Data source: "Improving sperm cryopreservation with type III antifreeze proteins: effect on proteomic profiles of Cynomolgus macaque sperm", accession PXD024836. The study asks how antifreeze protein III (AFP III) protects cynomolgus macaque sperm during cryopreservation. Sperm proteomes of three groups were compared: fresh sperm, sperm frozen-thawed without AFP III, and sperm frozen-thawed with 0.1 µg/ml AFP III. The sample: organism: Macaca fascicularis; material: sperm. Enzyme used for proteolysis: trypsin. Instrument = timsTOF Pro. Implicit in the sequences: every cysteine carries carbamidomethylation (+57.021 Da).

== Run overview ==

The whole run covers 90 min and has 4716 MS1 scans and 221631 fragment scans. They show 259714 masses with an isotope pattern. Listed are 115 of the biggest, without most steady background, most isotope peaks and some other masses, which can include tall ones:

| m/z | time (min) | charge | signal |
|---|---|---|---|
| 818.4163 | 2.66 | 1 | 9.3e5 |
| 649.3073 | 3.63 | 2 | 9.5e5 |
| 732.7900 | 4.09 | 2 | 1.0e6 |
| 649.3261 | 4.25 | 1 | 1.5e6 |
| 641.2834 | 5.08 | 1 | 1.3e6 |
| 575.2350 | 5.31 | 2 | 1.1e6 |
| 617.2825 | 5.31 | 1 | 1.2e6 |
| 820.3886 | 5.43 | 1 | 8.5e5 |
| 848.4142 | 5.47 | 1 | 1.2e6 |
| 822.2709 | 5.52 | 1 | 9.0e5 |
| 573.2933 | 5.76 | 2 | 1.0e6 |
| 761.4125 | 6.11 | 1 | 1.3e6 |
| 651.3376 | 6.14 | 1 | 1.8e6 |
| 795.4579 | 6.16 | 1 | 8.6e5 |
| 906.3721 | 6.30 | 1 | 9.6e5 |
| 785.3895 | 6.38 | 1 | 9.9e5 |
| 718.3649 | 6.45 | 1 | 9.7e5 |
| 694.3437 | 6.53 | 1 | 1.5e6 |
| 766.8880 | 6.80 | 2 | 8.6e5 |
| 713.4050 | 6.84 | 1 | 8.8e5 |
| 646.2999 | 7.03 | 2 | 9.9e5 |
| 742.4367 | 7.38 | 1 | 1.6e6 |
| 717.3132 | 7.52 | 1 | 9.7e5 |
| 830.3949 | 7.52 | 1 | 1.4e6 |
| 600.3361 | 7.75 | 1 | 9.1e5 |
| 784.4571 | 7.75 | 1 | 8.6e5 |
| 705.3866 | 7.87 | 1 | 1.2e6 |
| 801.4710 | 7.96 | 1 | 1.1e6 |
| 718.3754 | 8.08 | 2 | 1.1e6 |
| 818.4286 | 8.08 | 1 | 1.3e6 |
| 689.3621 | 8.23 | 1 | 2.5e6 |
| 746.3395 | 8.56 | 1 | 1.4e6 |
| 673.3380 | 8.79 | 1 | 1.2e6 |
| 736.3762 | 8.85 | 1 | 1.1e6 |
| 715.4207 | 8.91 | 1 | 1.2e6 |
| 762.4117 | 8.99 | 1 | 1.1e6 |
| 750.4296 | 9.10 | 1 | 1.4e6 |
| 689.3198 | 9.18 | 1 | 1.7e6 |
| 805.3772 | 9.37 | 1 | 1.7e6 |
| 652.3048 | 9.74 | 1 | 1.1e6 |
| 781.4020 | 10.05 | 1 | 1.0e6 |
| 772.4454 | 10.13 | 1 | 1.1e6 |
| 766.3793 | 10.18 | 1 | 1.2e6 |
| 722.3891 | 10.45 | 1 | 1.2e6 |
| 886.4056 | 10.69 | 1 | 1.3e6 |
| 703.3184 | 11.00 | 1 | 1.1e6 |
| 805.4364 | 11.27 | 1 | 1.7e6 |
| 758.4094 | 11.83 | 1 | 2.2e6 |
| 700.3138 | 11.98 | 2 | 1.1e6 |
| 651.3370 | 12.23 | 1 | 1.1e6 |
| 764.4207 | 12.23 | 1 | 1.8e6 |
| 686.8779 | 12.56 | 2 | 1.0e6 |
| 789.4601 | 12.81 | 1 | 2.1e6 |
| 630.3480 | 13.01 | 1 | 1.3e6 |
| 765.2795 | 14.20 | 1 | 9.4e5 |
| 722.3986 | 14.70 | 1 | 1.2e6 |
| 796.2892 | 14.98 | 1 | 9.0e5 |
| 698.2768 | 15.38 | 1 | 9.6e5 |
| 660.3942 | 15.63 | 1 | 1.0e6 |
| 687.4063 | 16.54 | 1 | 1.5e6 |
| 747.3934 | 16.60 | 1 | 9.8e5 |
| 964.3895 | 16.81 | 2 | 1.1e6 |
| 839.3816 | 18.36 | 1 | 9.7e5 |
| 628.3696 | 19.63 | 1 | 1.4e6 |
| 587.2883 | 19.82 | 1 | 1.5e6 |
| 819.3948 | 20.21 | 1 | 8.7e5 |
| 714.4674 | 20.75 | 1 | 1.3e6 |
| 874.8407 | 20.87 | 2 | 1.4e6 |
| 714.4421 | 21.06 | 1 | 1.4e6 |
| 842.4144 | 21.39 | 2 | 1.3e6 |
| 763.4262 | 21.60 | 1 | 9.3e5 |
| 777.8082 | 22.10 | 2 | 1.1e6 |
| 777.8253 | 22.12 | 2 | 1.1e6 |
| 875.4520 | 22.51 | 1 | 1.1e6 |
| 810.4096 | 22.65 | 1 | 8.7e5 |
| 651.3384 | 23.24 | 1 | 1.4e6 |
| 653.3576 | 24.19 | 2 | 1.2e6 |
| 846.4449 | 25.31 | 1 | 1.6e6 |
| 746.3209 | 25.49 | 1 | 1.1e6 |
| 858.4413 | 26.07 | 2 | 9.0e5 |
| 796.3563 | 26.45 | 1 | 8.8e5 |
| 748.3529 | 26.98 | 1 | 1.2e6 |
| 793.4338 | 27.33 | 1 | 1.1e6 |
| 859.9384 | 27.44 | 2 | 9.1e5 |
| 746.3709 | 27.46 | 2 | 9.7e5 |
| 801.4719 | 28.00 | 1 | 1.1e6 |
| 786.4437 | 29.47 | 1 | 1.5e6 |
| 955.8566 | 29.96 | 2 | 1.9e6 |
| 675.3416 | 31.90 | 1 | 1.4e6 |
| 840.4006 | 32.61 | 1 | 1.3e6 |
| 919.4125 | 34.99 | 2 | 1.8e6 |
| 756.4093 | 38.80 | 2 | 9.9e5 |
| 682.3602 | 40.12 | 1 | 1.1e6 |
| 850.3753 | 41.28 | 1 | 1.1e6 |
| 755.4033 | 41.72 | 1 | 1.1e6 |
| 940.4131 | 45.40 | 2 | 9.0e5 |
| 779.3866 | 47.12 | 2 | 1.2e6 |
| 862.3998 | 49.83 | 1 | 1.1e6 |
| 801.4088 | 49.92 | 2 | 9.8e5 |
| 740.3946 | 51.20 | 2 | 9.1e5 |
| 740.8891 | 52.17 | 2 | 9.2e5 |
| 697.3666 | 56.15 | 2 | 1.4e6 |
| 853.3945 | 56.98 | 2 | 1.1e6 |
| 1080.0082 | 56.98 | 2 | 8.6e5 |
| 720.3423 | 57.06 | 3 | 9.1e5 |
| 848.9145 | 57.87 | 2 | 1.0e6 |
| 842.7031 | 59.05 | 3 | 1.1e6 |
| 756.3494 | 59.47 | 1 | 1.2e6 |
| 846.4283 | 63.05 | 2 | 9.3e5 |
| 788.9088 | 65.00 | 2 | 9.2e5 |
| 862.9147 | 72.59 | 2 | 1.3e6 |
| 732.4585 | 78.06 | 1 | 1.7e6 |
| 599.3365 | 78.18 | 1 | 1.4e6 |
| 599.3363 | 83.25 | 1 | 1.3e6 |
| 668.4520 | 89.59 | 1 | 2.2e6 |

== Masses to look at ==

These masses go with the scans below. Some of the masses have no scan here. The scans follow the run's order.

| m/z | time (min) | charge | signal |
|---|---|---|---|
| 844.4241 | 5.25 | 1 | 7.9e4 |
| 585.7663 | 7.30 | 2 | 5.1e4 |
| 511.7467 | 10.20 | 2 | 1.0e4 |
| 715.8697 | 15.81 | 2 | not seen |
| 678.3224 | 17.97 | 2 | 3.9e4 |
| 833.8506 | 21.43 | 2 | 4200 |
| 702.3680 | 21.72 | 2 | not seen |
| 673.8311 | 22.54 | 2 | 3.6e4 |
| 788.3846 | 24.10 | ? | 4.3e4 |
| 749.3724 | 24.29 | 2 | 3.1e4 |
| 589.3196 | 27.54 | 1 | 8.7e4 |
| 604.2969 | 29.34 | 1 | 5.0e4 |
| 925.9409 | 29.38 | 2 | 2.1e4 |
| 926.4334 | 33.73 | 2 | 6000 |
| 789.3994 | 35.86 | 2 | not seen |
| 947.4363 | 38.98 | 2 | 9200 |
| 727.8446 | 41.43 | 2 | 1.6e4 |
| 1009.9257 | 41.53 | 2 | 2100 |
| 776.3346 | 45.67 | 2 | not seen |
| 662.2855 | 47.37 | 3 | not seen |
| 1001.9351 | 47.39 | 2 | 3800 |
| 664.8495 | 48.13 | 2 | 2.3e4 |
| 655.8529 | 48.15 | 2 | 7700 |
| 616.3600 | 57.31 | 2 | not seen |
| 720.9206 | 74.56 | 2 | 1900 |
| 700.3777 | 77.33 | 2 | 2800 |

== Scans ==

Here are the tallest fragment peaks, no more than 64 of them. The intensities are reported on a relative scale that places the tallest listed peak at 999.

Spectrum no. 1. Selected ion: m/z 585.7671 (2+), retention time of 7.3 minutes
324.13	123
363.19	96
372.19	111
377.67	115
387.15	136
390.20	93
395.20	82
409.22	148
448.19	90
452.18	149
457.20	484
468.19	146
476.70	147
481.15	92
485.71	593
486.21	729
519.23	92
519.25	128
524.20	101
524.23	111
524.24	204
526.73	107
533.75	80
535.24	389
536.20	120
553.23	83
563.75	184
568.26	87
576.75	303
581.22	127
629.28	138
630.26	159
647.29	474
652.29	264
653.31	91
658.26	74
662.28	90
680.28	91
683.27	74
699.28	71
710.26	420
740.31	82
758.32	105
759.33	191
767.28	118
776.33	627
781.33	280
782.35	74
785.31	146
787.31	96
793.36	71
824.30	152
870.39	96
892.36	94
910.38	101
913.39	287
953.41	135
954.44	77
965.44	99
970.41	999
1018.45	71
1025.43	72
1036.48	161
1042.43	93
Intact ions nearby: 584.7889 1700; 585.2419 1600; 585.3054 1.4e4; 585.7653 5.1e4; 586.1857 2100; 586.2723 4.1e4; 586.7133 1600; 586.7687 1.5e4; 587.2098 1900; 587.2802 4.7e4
Proposed peptides:
1. TVGHEQEEGGK (confident)
Peaks accounted for:
internal GHE: 324.13
y4-H2O: 372.19
internal EQE: 387.15
y4: 390.20
b4: 395.20
y8-H2O^2: 448.19
internal GHEQ: 452.18
y8^2: 457.20
y9-H2O^2: 476.70
y9^2: 485.71
y9^2+i: 486.21
y5: 519.25
b5: 524.24
y10-NH3^2: 526.73
y10^2: 535.24
p-H2O^2: 576.75
y6-H2O: 629.28
y6-NH3: 630.26
y6: 647.29
b6: 652.29
y7-H2O: 758.32
y7: 776.33
b7: 781.33
b8-H2O: 892.36
b8: 910.38
y8: 913.39
y9: 970.41

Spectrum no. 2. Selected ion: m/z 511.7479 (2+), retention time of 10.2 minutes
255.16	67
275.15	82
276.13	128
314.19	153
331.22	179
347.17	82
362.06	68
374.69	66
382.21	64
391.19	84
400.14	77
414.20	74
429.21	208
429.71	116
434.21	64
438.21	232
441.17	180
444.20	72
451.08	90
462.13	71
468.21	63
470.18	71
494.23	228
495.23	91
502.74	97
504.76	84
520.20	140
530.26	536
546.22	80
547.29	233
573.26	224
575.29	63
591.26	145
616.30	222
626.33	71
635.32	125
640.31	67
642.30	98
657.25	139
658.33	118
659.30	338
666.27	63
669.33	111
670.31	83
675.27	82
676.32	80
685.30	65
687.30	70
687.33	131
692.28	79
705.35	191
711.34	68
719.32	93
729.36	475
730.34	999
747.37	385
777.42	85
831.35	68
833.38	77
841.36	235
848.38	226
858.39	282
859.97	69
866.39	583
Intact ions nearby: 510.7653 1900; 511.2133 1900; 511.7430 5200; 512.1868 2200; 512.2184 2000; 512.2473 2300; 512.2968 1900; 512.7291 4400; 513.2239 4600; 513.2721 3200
Proposed peptides:
1. FQAETDRR (confident)
Peaks accounted for:
b2: 276.13
y2-NH3: 314.19
y2: 331.22
b3: 347.17
y3-NH3: 429.21
y7-NH3^2: 429.71
y7^2: 438.21
p-H2O^2: 502.74
y4-NH3: 530.26
y4: 547.29
y5-H2O: 658.33
y5-NH3: 659.30
b6-NH3: 675.27
y5: 676.32
b6: 692.28
y6-H2O: 729.36
y6-NH3: 730.34
y6: 747.37
b7-NH3: 831.35
b7: 848.38
y7-NH3: 858.39

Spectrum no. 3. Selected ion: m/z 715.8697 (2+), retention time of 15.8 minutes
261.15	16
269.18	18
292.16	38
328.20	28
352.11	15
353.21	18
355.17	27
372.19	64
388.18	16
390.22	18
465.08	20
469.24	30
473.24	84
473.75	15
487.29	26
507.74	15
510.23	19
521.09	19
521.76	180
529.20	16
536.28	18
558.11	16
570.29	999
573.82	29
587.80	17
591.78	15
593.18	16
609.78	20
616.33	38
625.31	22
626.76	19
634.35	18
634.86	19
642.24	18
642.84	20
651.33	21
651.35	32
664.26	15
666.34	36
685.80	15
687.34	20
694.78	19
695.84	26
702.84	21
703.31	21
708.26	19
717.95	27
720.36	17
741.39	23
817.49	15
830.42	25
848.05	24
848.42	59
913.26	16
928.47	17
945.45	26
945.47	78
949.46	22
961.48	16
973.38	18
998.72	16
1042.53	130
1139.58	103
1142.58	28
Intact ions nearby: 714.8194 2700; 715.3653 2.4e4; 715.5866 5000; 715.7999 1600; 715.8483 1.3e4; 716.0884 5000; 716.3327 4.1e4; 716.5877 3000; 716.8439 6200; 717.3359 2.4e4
Proposed peptides:
1. YKPPPTMEIQAR (confident)
Peaks accounted for:
b2: 292.16
b3-NH3: 372.19
b4-NH3: 469.24
y8^2: 473.24
y4: 487.29
y9^2: 521.76
y10^2: 570.29
y5: 616.33
y11^2: 634.35
y7: 848.42
y8: 945.47
y9: 1042.53
y10: 1139.58

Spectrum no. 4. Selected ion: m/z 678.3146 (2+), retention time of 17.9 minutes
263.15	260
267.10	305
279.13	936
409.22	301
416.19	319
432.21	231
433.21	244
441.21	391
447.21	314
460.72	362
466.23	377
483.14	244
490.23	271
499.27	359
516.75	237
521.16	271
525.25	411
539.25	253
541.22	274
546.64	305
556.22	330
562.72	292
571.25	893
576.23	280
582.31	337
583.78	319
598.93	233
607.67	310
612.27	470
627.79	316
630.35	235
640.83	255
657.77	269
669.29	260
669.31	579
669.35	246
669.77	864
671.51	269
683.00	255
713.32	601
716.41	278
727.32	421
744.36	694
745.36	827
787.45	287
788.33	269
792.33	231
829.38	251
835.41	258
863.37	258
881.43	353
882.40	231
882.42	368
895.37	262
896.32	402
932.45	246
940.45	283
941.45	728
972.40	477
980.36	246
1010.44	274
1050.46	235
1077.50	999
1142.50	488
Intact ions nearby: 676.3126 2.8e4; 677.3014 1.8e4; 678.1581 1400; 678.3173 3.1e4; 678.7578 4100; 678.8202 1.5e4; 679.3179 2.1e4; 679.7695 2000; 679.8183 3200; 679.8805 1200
Proposed peptides:
1. TIMEHTLNHPY (confident)
Peaks accounted for:
y2: 279.13
y3: 416.19
y7-H2O^2: 432.21
y7^2: 441.21
internal HTLN: 466.23
b9^2: 539.25
y9^2: 571.25
b5: 612.27
y10^2: 627.79
p-H2O^2: 669.31
b6: 713.32
y6-NH3: 727.32
y6: 744.36
y7: 881.43
b8: 940.45
y8: 1010.44
b9: 1077.50

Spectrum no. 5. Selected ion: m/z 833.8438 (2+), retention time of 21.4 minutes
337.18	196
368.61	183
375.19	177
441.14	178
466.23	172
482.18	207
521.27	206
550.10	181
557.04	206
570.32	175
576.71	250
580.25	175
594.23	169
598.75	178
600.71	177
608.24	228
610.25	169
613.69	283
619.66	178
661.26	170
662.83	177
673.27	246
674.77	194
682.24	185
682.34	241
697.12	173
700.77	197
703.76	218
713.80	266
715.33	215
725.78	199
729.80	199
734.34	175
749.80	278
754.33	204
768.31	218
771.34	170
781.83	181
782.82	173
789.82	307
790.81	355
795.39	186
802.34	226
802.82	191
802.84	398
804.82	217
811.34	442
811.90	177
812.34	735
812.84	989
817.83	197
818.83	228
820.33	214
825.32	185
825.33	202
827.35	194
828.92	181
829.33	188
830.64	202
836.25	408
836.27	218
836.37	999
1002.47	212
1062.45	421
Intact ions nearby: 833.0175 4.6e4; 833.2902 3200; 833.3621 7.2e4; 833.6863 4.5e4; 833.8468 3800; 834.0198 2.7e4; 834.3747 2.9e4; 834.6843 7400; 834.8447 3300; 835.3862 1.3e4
Proposed peptides: no confident match

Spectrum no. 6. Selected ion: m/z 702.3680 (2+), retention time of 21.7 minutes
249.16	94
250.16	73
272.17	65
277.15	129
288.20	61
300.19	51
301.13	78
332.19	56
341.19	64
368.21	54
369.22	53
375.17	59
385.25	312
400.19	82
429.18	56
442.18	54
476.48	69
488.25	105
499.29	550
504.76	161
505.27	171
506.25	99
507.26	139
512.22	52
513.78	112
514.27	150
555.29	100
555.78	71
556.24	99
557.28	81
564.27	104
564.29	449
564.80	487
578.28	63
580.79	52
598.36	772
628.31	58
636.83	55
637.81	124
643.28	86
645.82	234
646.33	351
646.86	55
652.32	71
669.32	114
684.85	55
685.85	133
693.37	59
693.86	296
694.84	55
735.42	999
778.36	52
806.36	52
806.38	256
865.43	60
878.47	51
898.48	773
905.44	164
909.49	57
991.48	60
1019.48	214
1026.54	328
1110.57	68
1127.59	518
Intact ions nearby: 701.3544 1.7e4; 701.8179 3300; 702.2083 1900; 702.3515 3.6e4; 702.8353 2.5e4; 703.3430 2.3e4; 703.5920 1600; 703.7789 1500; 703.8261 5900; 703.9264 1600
Proposed peptides:
1. LYTQYHVNPLR (confident)
Peaks accounted for:
a2: 249.16
b2: 277.15
y2: 288.20
internal YH: 301.13
y6^2: 368.21
y3: 385.25
internal YHV: 400.19
b4-H2O: 488.25
y4: 499.29
y8-NH3^2: 505.27
b4: 506.25
y8^2: 513.78
y9-H2O^2: 555.29
y9-NH3^2: 555.78
y9^2: 564.29
y9^2+i: 564.80
y5: 598.36
y10-H2O^2: 636.83
y10^2: 645.82
b5: 669.32
p-H2O^2: 693.37
p-NH3^2: 693.86
y6: 735.42
b6: 806.38
y7: 898.48
b7: 905.44
a8: 991.48
b8: 1019.48
y8: 1026.54
y9-NH3: 1110.57
y9: 1127.59

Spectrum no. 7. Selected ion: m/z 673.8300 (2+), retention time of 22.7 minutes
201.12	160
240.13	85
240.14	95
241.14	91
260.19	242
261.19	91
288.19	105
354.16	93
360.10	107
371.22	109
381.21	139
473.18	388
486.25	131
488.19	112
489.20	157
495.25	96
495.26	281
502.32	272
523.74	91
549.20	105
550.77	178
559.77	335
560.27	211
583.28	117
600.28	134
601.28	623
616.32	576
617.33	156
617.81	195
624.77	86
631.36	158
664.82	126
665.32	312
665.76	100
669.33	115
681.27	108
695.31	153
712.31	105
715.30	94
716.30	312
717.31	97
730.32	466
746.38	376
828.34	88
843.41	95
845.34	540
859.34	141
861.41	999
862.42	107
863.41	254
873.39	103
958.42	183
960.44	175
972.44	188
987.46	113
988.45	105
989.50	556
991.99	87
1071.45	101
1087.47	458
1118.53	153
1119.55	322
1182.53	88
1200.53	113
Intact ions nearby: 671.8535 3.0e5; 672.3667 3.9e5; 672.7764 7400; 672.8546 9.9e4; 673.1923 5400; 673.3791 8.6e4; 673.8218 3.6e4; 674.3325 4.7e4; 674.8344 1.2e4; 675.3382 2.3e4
Proposed peptides:
1. DLEKDDELELK (confident)
Peaks accounted for:
a2: 201.12
y2: 260.19
internal DDE: 360.10
y3-H2O: 371.22
internal DDEL: 473.18
b4: 486.25
internal EKDD: 488.19
y8^2: 495.26
y4: 502.32
y9-H2O^2: 550.77
y9^2: 559.77
b5: 601.28
y10^2: 616.32
y5: 631.36
p-H2O^2: 664.82
p-NH3^2: 665.32
b6: 716.30
y6: 746.38
b7: 845.34
y7: 861.41
b8: 958.42
y8: 989.50
b9: 1087.47
y9: 1118.53
b10-H2O: 1182.53

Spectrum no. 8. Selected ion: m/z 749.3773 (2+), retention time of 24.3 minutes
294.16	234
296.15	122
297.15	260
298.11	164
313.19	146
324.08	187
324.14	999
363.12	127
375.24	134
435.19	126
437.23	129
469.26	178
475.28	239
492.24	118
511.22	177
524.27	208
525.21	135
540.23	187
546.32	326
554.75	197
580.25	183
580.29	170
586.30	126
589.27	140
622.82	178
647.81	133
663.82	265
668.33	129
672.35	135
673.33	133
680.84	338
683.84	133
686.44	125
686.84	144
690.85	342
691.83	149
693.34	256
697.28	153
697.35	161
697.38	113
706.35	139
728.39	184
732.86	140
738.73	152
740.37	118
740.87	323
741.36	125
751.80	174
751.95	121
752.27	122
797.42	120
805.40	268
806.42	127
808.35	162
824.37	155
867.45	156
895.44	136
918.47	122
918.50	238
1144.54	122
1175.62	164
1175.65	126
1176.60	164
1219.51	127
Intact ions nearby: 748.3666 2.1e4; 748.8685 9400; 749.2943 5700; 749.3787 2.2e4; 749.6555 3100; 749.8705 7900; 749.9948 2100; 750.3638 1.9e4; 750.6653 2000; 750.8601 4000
Proposed peptides:
1. HWQQLMQATQVK (confident)
Peaks accounted for:
a2: 296.15
b2: 324.14
y4: 475.28
y5: 546.32
b4: 580.25
y11^2: 680.84
b5: 693.34
p-H2O^2: 740.37
b6: 824.37
y8: 918.50

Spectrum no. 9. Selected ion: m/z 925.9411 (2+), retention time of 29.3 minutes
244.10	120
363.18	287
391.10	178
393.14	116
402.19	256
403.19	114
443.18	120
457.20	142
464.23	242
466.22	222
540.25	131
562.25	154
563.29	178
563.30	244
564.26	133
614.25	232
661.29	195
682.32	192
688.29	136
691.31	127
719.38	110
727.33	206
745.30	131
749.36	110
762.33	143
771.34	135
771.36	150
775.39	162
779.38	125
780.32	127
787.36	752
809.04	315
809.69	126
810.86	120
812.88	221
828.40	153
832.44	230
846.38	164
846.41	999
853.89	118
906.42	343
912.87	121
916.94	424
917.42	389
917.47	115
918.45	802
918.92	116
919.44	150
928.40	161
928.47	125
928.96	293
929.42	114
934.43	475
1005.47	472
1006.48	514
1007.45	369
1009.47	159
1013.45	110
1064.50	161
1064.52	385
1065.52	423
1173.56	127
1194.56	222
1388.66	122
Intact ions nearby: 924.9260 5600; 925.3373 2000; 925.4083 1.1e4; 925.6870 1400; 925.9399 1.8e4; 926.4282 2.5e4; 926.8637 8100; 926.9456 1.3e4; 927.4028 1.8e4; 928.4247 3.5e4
Proposed peptides:
1. KLGDNCVFAPADVTSEK (confident)
Peaks accounted for:
y3: 363.18
y4: 464.23
y5: 563.30
y6-NH3: 661.29
b6: 688.29
y7: 749.36
b7: 787.36
y8-H2O: 828.40
y8: 846.41
p-H2O^2: 916.94
b8-NH3: 917.42
b8: 934.43
b9: 1005.47
b9+i: 1006.48
y10: 1064.52
y10+i: 1065.52
b11: 1173.56

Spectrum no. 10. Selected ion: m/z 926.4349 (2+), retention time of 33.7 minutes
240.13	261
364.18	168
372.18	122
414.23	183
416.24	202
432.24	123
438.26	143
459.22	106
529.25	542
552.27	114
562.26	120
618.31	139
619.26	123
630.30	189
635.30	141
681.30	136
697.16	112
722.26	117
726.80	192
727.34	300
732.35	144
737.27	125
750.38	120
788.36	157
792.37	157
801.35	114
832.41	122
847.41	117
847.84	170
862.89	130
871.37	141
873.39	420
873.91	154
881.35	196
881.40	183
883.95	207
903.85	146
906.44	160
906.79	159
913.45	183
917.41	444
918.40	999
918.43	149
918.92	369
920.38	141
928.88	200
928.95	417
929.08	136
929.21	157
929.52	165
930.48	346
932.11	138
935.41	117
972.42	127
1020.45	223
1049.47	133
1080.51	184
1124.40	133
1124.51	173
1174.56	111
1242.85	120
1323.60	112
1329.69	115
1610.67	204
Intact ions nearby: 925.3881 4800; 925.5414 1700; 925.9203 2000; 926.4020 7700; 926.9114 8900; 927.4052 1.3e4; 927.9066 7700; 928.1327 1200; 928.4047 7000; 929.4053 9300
Proposed peptides: unidentified

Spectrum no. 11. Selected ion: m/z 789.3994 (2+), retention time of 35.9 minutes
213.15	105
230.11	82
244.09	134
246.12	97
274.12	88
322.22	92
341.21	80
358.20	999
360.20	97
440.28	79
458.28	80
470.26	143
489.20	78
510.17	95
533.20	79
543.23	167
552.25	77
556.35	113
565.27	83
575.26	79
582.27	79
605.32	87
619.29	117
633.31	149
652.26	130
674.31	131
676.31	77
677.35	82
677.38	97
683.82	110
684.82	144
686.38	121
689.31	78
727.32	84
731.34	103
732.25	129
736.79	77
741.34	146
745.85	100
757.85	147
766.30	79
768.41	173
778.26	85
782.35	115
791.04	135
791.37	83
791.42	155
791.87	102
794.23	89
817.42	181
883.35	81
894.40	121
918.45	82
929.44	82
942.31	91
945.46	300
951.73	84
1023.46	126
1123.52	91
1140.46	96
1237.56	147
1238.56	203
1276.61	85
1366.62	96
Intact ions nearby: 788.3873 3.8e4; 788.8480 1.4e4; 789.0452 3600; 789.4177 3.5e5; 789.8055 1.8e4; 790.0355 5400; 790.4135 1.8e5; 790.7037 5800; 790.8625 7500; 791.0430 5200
Proposed peptides:
1. VLQEYEMEVVPNK (probable)
Peaks accounted for:
b2: 213.15
b3: 341.21
y3: 358.20
b4: 470.26
y5: 556.35
y10^2: 619.29
b5: 633.31
y11-H2O^2: 674.31
y12-NH3^2: 731.34
y8: 945.46
y10: 1237.56
y10+i: 1238.56

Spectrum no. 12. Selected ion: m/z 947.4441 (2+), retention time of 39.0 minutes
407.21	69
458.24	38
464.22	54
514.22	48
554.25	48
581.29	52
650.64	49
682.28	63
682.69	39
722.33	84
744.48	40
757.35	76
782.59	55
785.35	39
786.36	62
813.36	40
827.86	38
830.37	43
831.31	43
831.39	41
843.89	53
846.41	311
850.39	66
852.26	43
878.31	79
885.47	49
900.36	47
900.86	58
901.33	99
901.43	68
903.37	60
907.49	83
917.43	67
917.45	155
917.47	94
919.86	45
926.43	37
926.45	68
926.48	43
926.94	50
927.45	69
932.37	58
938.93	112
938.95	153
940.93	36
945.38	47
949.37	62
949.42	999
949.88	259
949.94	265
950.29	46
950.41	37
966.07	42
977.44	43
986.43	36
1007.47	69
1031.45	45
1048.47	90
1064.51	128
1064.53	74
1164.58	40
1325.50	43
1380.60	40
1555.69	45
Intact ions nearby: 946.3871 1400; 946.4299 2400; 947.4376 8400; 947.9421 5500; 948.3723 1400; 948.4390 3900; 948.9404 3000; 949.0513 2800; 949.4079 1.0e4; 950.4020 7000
Proposed peptides:
1. K[Carbamyl]LGDNCVFAPADVTSEK (possible)
Peaks accounted for:
y4: 464.22
b5-NH3: 554.25
b14-H2O^2: 757.35
b7-NH3: 813.36
b7: 830.37
y8: 846.41
y9: 917.45
p-NH3^2: 938.95
b8: 977.44
b9-NH3: 1031.45
b9: 1048.47
y10: 1064.53

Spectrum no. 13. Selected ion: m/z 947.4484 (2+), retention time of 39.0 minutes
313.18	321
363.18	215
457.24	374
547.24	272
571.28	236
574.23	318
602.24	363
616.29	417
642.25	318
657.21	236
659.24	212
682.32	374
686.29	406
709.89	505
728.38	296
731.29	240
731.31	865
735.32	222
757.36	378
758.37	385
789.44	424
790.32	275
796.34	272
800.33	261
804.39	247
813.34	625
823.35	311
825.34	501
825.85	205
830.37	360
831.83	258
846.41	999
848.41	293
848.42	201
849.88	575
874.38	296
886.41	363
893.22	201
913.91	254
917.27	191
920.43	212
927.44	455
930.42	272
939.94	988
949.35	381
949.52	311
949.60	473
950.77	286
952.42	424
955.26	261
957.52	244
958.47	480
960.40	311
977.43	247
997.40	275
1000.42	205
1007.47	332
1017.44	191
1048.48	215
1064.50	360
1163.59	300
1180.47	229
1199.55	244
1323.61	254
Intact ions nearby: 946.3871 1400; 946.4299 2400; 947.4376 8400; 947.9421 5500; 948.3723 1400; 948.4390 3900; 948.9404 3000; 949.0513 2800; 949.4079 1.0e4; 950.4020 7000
Proposed peptides:
1. K[Carbamyl]LGDNCVFAPADVTSEK (possible)
Peaks accounted for:
y3: 363.18
b4: 457.24
b5: 571.28
b6: 731.31
b14-H2O^2: 757.36
y15-H2O^2: 796.34
b7-NH3: 813.34
b7: 830.37
y8: 846.41
b16^2: 874.38
b8-NH3: 960.40
b8: 977.43
b9: 1048.48
y10: 1064.50
y11: 1163.59
b11-NH3: 1199.55
y12: 1323.61

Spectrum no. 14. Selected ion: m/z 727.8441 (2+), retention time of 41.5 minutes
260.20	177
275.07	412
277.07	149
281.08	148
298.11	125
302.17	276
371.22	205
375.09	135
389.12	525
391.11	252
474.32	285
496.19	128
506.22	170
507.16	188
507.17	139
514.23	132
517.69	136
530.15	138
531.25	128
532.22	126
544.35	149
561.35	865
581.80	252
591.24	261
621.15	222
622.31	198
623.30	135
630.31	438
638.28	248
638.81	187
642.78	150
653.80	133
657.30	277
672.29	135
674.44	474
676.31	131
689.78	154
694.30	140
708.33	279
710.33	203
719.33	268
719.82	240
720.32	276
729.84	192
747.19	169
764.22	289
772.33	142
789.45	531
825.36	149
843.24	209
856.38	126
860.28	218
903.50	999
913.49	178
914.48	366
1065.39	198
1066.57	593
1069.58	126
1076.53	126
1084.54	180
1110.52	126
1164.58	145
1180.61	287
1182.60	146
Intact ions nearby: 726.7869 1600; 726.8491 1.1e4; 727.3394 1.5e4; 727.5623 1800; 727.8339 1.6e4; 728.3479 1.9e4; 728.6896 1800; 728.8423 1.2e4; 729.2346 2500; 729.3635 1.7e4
Proposed peptides:
1. NCNYNDISTLLK (confident)
Peaks accounted for:
y2: 260.20
b2: 275.07
b3: 389.12
y4: 474.32
internal YNDI: 506.22
y5: 561.35
y10-H2O^2: 581.80
y6: 674.44
p-NH3^2: 719.33
b6-NH3: 764.22
y7: 789.45
y8: 903.50
b9-NH3: 1065.39
y9: 1066.57
y10: 1180.61

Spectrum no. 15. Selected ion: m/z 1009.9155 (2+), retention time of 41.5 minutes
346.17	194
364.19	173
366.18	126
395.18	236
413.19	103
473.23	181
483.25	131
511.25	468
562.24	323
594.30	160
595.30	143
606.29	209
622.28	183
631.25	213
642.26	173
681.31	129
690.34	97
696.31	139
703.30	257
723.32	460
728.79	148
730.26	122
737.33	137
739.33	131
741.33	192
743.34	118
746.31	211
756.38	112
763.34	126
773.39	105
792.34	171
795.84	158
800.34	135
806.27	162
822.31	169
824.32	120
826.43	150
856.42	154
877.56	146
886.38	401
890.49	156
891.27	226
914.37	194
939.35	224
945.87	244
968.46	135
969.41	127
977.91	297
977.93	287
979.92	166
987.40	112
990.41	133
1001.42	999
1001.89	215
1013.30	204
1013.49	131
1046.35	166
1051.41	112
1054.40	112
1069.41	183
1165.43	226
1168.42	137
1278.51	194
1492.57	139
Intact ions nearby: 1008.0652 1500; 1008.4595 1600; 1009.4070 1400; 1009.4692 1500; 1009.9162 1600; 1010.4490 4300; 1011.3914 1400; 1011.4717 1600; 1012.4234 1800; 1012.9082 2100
Proposed peptides:
1. FTYVTELNNDMEMM[Oxidation]HK (possible)
2. FTYVTELNNDMEM[Oxidation]MHK (unlikely)
The fragments leave the site open.
Peaks accounted for (best match):
b4: 511.25
y4: 562.24
y10-NH3^2: 631.25
b6-H2O: 723.32
b6: 741.33
y6: 822.31
b8: 968.46
p-CH4SO^2: 977.93
p-NH3^2: 1001.42
y8: 1051.41
y9: 1165.43
y10: 1278.51

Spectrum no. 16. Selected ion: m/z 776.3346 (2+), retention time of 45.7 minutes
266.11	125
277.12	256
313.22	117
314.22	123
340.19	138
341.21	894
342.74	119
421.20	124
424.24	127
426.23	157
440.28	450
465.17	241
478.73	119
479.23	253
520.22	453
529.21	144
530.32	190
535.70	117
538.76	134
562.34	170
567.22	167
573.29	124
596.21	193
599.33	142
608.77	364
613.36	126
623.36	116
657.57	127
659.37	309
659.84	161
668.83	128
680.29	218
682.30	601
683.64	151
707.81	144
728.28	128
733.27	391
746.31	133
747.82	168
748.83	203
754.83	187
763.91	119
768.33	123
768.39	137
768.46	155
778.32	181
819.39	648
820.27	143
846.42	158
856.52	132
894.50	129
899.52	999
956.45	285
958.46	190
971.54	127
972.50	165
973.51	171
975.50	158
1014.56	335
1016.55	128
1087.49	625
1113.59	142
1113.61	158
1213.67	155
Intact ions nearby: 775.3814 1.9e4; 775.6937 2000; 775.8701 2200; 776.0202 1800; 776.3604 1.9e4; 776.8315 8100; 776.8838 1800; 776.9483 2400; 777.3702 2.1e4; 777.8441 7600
Proposed peptides:
1. GMFEMHCEELIR (confident)
Peaks accounted for:
b4: 465.17
y7^2: 478.73
y4: 530.32
b5: 596.21
y9^2: 608.77
y5: 659.37
y10^2: 682.30
b6: 733.27
y11^2: 747.82
y6: 819.39
y7: 956.45
y8: 1087.49

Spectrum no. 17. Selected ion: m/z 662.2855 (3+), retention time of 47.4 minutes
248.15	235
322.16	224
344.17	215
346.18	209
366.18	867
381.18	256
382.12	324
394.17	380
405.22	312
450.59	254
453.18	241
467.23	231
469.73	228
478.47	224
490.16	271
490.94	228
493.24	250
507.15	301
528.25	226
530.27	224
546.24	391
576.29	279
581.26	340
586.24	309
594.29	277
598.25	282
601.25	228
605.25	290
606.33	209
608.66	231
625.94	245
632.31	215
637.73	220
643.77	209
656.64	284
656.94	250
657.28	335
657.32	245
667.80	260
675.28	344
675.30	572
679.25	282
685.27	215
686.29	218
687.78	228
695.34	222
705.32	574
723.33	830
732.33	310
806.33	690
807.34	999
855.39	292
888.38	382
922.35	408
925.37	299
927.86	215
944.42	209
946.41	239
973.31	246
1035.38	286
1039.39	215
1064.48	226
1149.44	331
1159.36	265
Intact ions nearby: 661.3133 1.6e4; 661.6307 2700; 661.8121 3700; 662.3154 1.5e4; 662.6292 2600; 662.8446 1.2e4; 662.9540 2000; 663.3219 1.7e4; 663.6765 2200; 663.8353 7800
Proposed peptides:
1. FTYVT[Dehydrated]ELNNDMEMMHK (unlikely)
2. FTYVTE[Dehydrated]LNNDMEMMHK (unlikely)
3. FT[Dehydrated]YVTELNNDMEMMHK (unlikely)
The fragments leave the site open.
Peaks accounted for (best match):
b3-H2O: 394.17
internal NDME: 490.16
b4-H2O: 493.24
y4: 546.24
b5: 594.29
y5-H2O: 657.28
y5: 675.30
y11-NH3^2: 687.78
a6: 695.34
b6-H2O: 705.32
b6: 723.33
y6: 806.33
b9: 1064.48
y9: 1149.44

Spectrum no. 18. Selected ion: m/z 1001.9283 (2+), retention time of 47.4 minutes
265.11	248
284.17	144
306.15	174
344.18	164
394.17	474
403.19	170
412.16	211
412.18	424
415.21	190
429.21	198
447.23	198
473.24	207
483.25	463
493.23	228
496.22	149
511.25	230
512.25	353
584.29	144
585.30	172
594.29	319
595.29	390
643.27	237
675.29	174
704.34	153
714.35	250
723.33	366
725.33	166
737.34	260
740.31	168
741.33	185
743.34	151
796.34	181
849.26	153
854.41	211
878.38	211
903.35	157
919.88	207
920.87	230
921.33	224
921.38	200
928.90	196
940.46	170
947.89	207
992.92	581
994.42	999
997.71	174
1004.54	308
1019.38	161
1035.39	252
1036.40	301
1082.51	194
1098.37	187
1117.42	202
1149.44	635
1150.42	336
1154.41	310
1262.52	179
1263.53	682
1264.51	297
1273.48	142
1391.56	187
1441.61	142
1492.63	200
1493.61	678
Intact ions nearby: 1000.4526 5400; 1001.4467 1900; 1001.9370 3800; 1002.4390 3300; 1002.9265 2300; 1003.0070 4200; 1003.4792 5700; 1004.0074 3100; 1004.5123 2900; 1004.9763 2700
Proposed peptides:
1. FTYVTELNNDMEMMHK (confident)
Peaks accounted for:
y2: 284.17
internal TEL: 344.18
b3-H2O: 394.17
b3: 412.18
y3: 415.21
internal YVTE: 493.23
b4: 511.25
b5-H2O: 594.29
y5: 675.29
b6-H2O: 723.33
b6: 741.33
y13^2: 796.34
b7: 854.41
y7-H2O: 903.35
b15-H2O^2: 919.88
p-H2O^2: 992.92
y8: 1035.39
b9: 1082.51
y9: 1149.44
y10: 1262.52
y11: 1391.56
y12: 1492.63

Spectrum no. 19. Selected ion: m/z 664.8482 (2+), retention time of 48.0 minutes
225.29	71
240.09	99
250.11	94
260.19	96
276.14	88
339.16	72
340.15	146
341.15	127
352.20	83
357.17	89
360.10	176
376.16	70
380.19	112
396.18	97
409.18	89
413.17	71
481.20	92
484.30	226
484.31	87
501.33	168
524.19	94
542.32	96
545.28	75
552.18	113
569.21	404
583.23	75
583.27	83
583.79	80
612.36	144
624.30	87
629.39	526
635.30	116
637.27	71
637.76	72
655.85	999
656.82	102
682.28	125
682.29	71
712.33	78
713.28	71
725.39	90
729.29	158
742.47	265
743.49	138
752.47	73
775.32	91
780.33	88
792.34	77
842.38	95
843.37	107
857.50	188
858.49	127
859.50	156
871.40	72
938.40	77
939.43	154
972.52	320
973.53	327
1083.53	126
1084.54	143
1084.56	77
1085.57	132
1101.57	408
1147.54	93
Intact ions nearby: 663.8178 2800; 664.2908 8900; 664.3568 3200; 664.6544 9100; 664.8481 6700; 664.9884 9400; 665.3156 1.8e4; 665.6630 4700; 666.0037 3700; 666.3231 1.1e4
Proposed peptides:
1. QVEDDIQQLLK (confident)
Peaks accounted for:
y2: 260.19
b3-H2O: 339.16
b3: 357.17
y4: 501.33
b5-H2O: 569.21
y5-NH3: 612.36
y5: 629.39
p-H2O^2: 655.85
b6-H2O: 682.29
y6: 742.47
y7: 857.50
b8-H2O: 938.40
y8: 972.52
y8+i: 973.53
y9-NH3: 1084.54
y9: 1101.57

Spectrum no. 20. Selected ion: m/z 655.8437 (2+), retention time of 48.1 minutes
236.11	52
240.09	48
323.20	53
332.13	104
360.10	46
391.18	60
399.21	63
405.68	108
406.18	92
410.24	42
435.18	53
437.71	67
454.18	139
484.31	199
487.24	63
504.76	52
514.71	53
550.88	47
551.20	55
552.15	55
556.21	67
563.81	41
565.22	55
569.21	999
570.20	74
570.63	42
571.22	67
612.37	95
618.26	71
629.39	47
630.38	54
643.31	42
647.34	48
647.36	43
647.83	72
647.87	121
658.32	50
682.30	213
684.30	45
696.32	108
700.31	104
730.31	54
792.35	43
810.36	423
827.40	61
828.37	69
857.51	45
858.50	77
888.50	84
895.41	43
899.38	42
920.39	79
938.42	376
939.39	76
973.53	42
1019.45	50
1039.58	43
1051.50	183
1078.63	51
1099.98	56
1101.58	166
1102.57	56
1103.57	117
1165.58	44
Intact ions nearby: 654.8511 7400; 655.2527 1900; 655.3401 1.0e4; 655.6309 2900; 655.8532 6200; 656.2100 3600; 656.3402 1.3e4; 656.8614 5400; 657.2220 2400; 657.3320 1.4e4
Proposed peptides: none found

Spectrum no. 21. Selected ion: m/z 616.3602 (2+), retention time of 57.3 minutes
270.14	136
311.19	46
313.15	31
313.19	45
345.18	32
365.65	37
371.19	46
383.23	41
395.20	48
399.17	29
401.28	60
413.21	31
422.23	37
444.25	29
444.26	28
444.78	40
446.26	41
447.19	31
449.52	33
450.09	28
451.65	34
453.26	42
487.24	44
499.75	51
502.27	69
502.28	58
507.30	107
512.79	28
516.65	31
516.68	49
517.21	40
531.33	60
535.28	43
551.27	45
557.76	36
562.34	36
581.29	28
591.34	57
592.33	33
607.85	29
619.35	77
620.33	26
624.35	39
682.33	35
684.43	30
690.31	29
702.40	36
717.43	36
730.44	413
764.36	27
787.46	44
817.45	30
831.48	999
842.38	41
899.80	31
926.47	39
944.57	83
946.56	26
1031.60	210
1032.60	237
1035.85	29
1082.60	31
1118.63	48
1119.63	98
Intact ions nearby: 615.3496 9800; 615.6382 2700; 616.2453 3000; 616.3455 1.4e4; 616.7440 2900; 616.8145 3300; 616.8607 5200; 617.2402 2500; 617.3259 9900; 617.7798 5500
Proposed peptides:
1. LSSITLSELIR (confident)
Peaks accounted for:
b3-H2O: 270.14
b4-H2O: 383.23
y3: 401.28
b5: 502.28
y9-H2O^2: 507.30
p-NH3^2: 607.85
b7: 702.40
y6: 730.44
y7: 831.48
y8: 944.57
y9: 1031.60
y9+i: 1032.60
y10: 1118.63

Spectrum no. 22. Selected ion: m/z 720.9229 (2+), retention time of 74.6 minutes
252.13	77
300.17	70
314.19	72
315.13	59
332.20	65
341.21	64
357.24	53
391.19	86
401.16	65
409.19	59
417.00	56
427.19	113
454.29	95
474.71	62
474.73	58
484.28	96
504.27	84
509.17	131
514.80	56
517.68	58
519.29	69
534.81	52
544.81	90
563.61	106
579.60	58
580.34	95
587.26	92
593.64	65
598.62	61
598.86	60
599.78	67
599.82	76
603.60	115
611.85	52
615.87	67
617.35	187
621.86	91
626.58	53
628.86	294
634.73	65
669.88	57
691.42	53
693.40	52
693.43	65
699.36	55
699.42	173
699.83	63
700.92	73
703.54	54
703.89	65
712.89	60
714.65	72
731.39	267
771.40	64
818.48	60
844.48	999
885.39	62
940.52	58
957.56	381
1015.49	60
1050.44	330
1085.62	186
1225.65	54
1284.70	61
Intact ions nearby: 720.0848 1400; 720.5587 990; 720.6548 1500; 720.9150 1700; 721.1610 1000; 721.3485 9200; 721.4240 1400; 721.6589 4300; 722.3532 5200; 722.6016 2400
Proposed peptides:
1. ALK[Carbamyl]QILNLLTDR (probable)
Peaks accounted for:
internal K[Carbamyl]Q: 300.17
y3: 391.19
b4: 484.28
y4: 504.27
b5-NH3: 580.34
y5: 617.35
y10^2: 628.86
b6-NH3: 693.43
y6: 731.39
y7: 844.48
y8: 957.56
y9: 1085.62

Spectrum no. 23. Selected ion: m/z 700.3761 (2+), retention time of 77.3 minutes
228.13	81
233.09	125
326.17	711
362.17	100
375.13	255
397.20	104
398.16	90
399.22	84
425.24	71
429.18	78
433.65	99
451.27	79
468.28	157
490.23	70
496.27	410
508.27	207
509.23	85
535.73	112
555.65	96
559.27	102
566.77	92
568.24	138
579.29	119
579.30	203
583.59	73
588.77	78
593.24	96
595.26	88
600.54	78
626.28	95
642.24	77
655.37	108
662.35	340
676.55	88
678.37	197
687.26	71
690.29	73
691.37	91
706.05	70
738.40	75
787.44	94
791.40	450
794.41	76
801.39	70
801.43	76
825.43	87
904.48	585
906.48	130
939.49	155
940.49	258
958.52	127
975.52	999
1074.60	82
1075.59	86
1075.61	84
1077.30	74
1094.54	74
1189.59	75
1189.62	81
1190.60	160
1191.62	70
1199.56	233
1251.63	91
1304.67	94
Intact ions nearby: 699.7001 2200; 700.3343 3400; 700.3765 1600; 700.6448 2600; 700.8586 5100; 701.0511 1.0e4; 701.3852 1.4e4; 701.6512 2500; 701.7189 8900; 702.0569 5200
Proposed peptides:
1. PLDVAIECLTLR (confident)
Peaks accounted for:
b3: 326.17
b4: 425.24
a5: 468.28
b5: 496.27
y5: 662.35
p-H2O^2: 691.37
b7: 738.40
y6: 791.40
y7: 904.48
y8-NH3: 958.52
y8: 975.52
y9: 1074.60
y9+i: 1075.61
b10-H2O: 1094.54
y10: 1189.62

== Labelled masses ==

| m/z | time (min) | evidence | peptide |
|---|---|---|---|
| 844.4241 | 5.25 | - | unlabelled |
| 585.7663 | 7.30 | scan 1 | TVGHEQEEGGK |
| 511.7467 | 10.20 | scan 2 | FQAETDRR |
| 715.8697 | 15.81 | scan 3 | YKPPPTMEIQAR |
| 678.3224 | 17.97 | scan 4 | TIMEHTLNHPY |
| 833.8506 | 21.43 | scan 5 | unlabelled |
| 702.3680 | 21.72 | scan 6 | LYTQYHVNPLR |
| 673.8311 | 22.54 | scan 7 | DLEKDDELELK |
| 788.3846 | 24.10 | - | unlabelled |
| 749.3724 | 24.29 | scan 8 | HWQQLMQATQVK |
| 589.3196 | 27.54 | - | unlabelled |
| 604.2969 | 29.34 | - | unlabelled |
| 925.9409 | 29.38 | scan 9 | KLGDNCVFAPADVTSEK |
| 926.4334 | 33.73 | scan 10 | unlabelled |
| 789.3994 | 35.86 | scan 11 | VLQEYEMEVVPNK |
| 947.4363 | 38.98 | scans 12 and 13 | K[Carbamyl]LGDNCVFAPADVTSEK (only a guess) |
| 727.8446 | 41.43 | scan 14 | NCNYNDISTLLK |
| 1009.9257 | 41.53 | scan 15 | FTYVTELNNDMEMM[Oxidation]HK (site uncertain) |
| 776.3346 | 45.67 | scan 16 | GMFEMHCEELIR |
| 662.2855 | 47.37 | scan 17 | FTYVT[Dehydrated]ELNNDMEMMHK (site uncertain) |
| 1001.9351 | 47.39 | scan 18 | FTYVTELNNDMEMMHK |
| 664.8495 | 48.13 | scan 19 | QVEDDIQQLLK |
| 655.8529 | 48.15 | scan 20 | unlabelled |
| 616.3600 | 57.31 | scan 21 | LSSITLSELIR |
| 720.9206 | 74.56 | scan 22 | ALK[Carbamyl]QILNLLTDR |
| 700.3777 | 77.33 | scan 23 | PLDVAIECLTLR |